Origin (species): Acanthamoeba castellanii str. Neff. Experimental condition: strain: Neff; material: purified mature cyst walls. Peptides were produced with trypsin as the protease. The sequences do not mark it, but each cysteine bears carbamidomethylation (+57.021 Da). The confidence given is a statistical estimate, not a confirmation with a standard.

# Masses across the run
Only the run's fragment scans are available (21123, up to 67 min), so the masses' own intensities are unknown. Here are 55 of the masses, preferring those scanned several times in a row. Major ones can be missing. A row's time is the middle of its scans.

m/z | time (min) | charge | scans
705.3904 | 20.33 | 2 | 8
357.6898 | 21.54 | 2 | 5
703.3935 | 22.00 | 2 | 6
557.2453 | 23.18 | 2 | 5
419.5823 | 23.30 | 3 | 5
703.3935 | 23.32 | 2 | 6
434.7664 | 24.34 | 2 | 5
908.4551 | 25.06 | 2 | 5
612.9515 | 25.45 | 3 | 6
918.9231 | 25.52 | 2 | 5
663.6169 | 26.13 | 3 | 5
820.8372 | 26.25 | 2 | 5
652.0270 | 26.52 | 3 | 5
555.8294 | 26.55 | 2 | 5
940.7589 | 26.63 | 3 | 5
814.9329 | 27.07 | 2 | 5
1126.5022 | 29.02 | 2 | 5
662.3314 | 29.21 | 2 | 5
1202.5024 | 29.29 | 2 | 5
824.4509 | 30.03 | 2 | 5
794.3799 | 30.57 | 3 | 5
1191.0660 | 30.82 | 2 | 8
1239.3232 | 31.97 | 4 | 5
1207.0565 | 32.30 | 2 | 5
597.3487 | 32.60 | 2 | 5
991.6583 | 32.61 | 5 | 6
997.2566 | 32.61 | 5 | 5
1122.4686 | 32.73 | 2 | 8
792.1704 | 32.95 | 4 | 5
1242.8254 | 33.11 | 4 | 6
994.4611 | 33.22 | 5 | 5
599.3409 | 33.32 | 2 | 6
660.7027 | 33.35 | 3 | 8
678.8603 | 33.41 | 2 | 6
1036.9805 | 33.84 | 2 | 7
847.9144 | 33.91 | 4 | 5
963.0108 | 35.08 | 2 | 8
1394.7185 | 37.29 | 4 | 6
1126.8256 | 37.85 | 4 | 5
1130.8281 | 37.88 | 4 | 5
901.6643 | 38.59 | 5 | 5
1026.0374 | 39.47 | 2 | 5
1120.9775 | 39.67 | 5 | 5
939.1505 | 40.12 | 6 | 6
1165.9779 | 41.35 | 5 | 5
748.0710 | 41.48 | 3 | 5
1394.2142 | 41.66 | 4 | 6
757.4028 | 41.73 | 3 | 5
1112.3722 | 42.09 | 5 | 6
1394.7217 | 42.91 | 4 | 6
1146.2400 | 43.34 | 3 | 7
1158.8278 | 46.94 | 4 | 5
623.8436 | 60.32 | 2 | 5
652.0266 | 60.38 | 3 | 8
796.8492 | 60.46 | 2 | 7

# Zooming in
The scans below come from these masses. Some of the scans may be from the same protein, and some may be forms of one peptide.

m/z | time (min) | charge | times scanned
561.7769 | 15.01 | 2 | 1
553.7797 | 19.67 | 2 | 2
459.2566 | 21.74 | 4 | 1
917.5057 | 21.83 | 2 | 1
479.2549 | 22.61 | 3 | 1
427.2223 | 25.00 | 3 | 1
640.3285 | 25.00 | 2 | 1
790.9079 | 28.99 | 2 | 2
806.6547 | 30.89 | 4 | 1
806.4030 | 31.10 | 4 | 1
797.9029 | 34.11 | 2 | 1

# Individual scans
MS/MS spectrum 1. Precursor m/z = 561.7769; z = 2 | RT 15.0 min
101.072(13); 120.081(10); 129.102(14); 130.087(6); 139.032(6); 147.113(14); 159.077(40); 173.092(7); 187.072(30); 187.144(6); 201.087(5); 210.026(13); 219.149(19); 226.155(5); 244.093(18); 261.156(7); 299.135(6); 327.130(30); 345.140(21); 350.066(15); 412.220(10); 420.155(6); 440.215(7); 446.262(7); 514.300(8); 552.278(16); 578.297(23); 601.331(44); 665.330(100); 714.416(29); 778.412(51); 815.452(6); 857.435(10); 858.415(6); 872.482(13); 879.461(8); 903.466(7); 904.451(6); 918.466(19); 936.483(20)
Assignments:
mz,ion
147.113,y1
578.297,y5
665.330,y6
778.412,y7
879.461,y8
936.483,y9
187.072,b2
244.093,b3
345.140,b4
129.102,y1-H2O
130.087,y1-NH3
514.300,y5-CH4SO
601.331,y6-CH4SO
714.416,y7-CH4SO
872.482,y9-CH4SO
918.466,y9-H2O
327.130,b4-H2O
440.215,b5-H2O
159.077,a2
420.155,SGM[Oxidation]Q internal
101.072,imm. Q
Peptide matches: {"DAGTISGM[Oxidation]QVK": 0.99}

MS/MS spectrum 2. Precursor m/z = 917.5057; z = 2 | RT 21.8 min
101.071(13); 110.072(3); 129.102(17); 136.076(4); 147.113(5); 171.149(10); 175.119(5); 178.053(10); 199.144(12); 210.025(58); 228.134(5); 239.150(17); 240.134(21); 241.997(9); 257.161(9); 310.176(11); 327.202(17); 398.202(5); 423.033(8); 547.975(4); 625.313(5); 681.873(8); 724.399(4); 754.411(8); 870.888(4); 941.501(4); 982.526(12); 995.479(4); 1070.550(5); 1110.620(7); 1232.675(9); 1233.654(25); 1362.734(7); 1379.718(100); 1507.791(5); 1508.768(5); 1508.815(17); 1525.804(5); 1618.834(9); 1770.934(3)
Assignments:
mz,ion
147.113,y1
310.176,y2
625.313,y5
982.526,y8
1110.620,y9
1379.718,y12
754.411,y13^2+
199.144,b2
327.202,b3
724.399,b7
129.102,y1-H2O
1618.834,y14-NH3
171.149,a2
228.134,VQ internal
257.161,QK internal
398.202,KPGD internal
101.071,imm. Q
136.076,imm. Y
Peptide matches: {"VVQKPGDKPFISVEYK": 0.99}

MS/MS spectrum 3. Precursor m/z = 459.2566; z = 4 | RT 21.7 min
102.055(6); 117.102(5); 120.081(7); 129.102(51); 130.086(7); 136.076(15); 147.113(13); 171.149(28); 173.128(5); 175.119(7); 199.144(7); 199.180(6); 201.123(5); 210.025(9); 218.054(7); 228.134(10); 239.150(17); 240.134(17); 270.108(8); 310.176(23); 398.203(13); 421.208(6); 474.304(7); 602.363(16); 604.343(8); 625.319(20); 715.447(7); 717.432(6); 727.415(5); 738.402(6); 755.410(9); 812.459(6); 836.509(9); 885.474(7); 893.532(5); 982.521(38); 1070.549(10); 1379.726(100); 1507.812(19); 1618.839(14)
Same neutral mass as scan 2, at another charge and at about the same time. Shared peaks include scan 2's b2, y1, y2, y5, y8 and y12.
Assignments:
mz,ion
147.113,y1
310.176,y2
625.319,y5
738.402,y6
885.474,y7
982.521,y8
1379.726,y12
1507.812,y13
199.144,b2
129.102,y1-H2O
130.086,y1-NH3
421.208,y3-H2O
1618.839,y14-NH3
171.149,a2
173.128,IS-CO internal
201.123,IS internal
228.134,VQ internal
270.108,PGD internal
398.203,KPGD internal
102.055,imm. E
120.081,imm. F
136.076,imm. Y
Peptide matches: {"VVQKPGDKPFISVEYK": 0.99}

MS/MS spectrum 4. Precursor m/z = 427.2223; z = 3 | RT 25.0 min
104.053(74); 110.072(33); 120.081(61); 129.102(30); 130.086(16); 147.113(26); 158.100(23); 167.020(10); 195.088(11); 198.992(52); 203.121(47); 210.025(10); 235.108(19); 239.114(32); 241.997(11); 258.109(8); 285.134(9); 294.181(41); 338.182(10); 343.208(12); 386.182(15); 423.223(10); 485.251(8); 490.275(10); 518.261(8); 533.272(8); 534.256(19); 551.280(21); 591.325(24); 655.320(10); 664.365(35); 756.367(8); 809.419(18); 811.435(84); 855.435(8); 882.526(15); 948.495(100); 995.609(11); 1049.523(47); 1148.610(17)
Assignments:
mz,ion
147.113,y1
294.181,y2
423.223,y3
551.280,y4
664.365,y5
811.435,y6
948.495,y7
1148.610,y9
129.102,y1-H2O
130.086,y1-NH3
533.272,y4-H2O
534.256,y4-NH3
203.121,a2
239.114,TH internal
258.109,QE internal
285.134,HF internal
338.182,VTH internal
386.182,THF internal
485.251,VTHF internal
518.261,FIQE internal
104.053,imm. M
110.072,imm. H
120.081,imm. F
Peptide matches: {"MVTHFIQEFK": 0.99}

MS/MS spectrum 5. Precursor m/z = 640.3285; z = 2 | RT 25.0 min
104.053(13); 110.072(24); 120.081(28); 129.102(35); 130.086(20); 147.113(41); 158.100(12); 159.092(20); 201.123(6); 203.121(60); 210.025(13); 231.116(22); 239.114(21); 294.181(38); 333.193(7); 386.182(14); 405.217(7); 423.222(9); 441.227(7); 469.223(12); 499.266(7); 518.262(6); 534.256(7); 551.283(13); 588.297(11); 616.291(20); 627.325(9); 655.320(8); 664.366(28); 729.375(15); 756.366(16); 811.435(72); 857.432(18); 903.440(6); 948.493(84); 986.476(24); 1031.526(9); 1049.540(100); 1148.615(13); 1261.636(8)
Same neutral mass as scan 4, in a different charge state and at about the same time. Shared peaks include that scan's y1, y2, y3, y4, y5, y6, y7 and y9.
Assignments:
mz,ion
147.113,y1
294.181,y2
423.222,y3
551.283,y4
664.366,y5
811.435,y6
948.493,y7
1049.540,y8
1148.615,y9
231.116,b2
469.223,b4
616.291,b5
729.375,b6
857.432,b7
986.476,b8
129.102,y1-H2O
130.086,y1-NH3
405.217,y3-H2O
534.256,y4-NH3
1031.526,y8-H2O
203.121,a2
441.227,a4
588.297,a5
201.123,VT internal
239.114,TH internal
386.182,THF internal
499.266,THFI internal
518.262,FIQE internal
104.053,imm. M
110.072,imm. H
120.081,imm. F
Peptide matches: {"MVTHFIQEFK": 0.99}

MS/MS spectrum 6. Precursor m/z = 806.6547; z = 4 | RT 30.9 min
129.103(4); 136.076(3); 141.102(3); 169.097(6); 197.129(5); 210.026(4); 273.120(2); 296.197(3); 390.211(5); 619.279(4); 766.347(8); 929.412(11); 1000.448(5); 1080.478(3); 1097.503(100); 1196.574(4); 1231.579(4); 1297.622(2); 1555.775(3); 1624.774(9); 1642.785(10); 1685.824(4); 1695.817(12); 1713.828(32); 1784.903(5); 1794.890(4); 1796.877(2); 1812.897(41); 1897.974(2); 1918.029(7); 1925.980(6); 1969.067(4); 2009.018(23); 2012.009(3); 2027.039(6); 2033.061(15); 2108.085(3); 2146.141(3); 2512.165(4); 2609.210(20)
Assignments:
mz,ion
390.211,y3
619.279,y5
766.347,y6
929.412,y7
1000.448,y8
1097.503,y9
1196.574,y10
1297.622,y11
1231.579,b11
1555.775,b14
1642.785,b15
1713.828,b16
1812.897,b17
1925.980,b18
2027.039,b19
1080.478,y9-NH3
1624.774,b15-H2O
1695.817,b16-H2O
1794.890,b17-H2O
2009.018,b19-H2O
2108.085,b20-H2O
1685.824,a16
1784.903,a17
141.102,PA-CO internal
169.097,PA internal
197.129,VP internal
273.120,NSA internal
136.076,imm. Y
Peptide matches: {"MKETAEAYLGHPINSAVITVPAYFNDSQR as its M+1 isotope": 0.90}

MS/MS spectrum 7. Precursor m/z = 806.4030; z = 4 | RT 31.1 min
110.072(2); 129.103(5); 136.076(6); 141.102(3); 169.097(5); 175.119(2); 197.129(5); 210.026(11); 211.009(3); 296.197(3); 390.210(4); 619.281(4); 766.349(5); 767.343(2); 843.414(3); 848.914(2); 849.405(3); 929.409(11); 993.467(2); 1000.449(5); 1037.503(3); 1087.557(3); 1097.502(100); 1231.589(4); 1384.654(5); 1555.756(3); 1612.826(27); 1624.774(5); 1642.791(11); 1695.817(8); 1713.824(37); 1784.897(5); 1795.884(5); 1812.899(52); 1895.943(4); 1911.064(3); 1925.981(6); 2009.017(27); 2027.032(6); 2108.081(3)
Assignments:
mz,ion
175.119,y1
390.210,y3
619.281,y5
766.349,y6
929.409,y7
1000.449,y8
1097.502,y9
1037.503,b9
1231.589,b11
1555.756,b14
1642.791,b15
1713.824,b16
1812.899,b17
1925.981,b18
2027.032,b19
1624.774,b15-H2O
1695.817,b16-H2O
1795.884,b17-NH3
2009.017,b19-H2O
2108.081,b20-H2O
1784.897,a17
141.102,PA-CO internal
169.097,PA internal
197.129,VP internal
110.072,imm. H
136.076,imm. Y
Peptide matches: {"MKETAEAYLGHPINSAVITVPAYFNDSQR": 0.98}

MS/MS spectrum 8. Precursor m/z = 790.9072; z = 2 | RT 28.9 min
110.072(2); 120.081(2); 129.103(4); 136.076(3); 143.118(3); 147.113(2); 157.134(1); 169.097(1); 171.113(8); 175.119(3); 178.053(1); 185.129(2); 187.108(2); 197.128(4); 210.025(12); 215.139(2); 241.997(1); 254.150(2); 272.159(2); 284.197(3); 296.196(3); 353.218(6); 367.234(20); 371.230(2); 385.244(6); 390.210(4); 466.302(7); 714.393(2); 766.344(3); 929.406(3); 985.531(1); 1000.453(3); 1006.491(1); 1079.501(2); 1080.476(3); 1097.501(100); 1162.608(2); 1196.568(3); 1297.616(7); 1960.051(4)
Against scan 7, this peptide measures about 1641.78 Da lighter. Recurring here: scan 7's y1, y3, y6, y7, y8 and y9. Moved by the same mass: that scan's b17 to 171.113 (b2 here), b18 to 284.197 (b3 here), b19 to 385.244 (b4 here).
Assignments:
mz,ion
175.119,y1
390.210,y3
766.344,y6
929.406,y7
1000.453,y8
1097.501,y9
1196.568,y10
1297.616,y11
171.113,b2
284.197,b3
385.244,b4
1079.501,y9-H2O
1080.476,y9-NH3
367.234,b4-H2O
466.302,b5-H2O
143.118,a2
169.097,PA internal
197.128,VP internal
215.139,IT internal
120.081,imm. F
136.076,imm. Y
Peptide matches: {"AVITVPAYFNDSQR": 0.99}

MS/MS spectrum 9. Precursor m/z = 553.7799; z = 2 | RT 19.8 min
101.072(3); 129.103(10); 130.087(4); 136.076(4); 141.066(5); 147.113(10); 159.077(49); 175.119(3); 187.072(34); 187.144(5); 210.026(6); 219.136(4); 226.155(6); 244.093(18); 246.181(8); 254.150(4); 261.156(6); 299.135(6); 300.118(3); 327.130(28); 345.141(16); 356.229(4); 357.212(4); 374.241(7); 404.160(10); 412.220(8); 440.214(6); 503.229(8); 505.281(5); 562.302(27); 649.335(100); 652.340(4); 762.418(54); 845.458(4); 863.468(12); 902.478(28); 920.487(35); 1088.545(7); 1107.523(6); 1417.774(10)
Compared with scan 1, this peptide measures about 15.99 Da lighter. The peaks in common include scan 1's b2, b3, b4 and y1. Moved by the same mass: scan 1's y5 to 562.302, y6 to 649.335, y7 to 762.418, y8 to 863.468, y9 to 920.487.
Assignments:
mz,ion
147.113,y1
246.181,y2
374.241,y3
505.281,y4
562.302,y5
649.335,y6
762.418,y7
863.468,y8
920.487,y9
187.072,b2
244.093,b3
345.141,b4
129.103,y1-H2O
130.087,y1-NH3
356.229,y3-H2O
357.212,y3-NH3
845.458,y8-H2O
902.478,y9-H2O
327.130,b4-H2O
440.214,b5-H2O
159.077,a2
404.160,SGMQ internal
101.072,imm. Q
Peptide matches: {"DAGTISGMQVK": 0.99}

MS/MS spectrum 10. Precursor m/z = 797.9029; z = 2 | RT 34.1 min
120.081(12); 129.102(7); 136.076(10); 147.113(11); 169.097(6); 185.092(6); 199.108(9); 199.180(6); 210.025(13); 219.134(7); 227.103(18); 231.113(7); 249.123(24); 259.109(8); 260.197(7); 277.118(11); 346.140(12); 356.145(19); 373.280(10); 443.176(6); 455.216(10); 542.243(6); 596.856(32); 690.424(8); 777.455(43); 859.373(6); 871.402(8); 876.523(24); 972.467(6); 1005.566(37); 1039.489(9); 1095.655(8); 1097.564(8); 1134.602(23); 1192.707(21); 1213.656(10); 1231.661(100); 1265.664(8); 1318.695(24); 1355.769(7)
Assignments:
mz,ion
147.113,y1
260.197,y2
373.280,y3
690.424,y6
777.455,y7
876.523,y8
1005.566,y9
1134.602,y10
1231.661,y11
1318.695,y12
277.118,b2
129.102,y1-H2O
1213.656,y11-H2O
259.109,b2-H2O
346.140,b3-H2O
249.123,a2
185.092,SP internal
199.108,PE-CO internal
227.103,PE internal
356.145,PEE internal
443.176,SPEE internal
455.216,PEEV internal
542.243,PEEVS internal
120.081,imm. F
Peptide matches: {"EFSPEEVSSMVLIK": 0.99}

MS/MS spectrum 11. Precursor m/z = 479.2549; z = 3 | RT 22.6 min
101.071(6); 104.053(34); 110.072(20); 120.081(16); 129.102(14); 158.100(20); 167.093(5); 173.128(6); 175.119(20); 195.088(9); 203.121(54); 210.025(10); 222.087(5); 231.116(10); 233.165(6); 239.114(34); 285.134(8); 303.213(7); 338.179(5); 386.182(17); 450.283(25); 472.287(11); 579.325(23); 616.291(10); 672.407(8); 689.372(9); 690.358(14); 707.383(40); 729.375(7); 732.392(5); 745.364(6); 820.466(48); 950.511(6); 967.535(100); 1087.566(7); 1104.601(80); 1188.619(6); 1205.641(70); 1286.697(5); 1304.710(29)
Relative to scan 4, the neutral mass is about 156.10 Da heavier. Shifted by that mass: that scan's y1 to 303.213 (y2 here), y2 to 450.283 (y3 here), y3 to 579.325 (y4 here), y4 to 707.383 (y5 here), y5 to 820.466 (y6 here).
Assignments:
mz,ion
175.119,y1
303.213,y2
450.283,y3
579.325,y4
707.383,y5
820.466,y6
967.535,y7
1104.601,y8
1205.641,y9
1304.710,y10
231.116,b2
616.291,b5
729.375,b6
689.372,y5-H2O
690.358,y5-NH3
950.511,y7-NH3
1087.566,y8-NH3
1188.619,y9-NH3
1286.697,y10-H2O
203.121,a2
239.114,TH internal
285.134,HF internal
338.179,VTH internal
386.182,THF internal
101.071,imm. Q
104.053,imm. M
110.072,imm. H
120.081,imm. F
Peptide matches: {"MVTHFIQEFKR": 0.99}

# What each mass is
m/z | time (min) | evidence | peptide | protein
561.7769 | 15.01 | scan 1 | DAGTISGM[Oxidation]QVK | High molecular weight heat shock protein (L8GG56)
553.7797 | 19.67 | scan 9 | DAGTISGMQVK | High molecular weight heat shock protein (L8GG56)
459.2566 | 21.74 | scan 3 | VVQKPGDKPFISVEYK | High molecular weight heat shock protein (L8GG56)
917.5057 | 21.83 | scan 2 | VVQKPGDKPFISVEYK | High molecular weight heat shock protein (L8GG56)
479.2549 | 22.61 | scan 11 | MVTHFIQEFKR | High molecular weight heat shock protein (L8GG56)
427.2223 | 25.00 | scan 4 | MVTHFIQEFK | High molecular weight heat shock protein (L8GG56)
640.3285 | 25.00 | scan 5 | MVTHFIQEFK | High molecular weight heat shock protein (L8GG56)
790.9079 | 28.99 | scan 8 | AVITVPAYFNDSQR | High molecular weight heat shock protein (L8GG56)
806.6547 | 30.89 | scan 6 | MKETAEAYLGHPINSAVITVPAYFNDSQR as its M+1 isotope | High molecular weight heat shock protein (L8GG56)
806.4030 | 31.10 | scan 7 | MKETAEAYLGHPINSAVITVPAYFNDSQR | High molecular weight heat shock protein (L8GG56)
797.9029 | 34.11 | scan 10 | EFSPEEVSSMVLIK | High molecular weight heat shock protein (L8GG56)

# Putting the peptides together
- Scans 1, 2, 3, 4, 5, 6, 7, 8, 9, 10 and 11: 7 peptides of High molecular weight heat shock protein (ACA1_387860, L8GG56). These scans cover residues 94-109, 114-156, 161-171 and 238-248 of its 666 residues.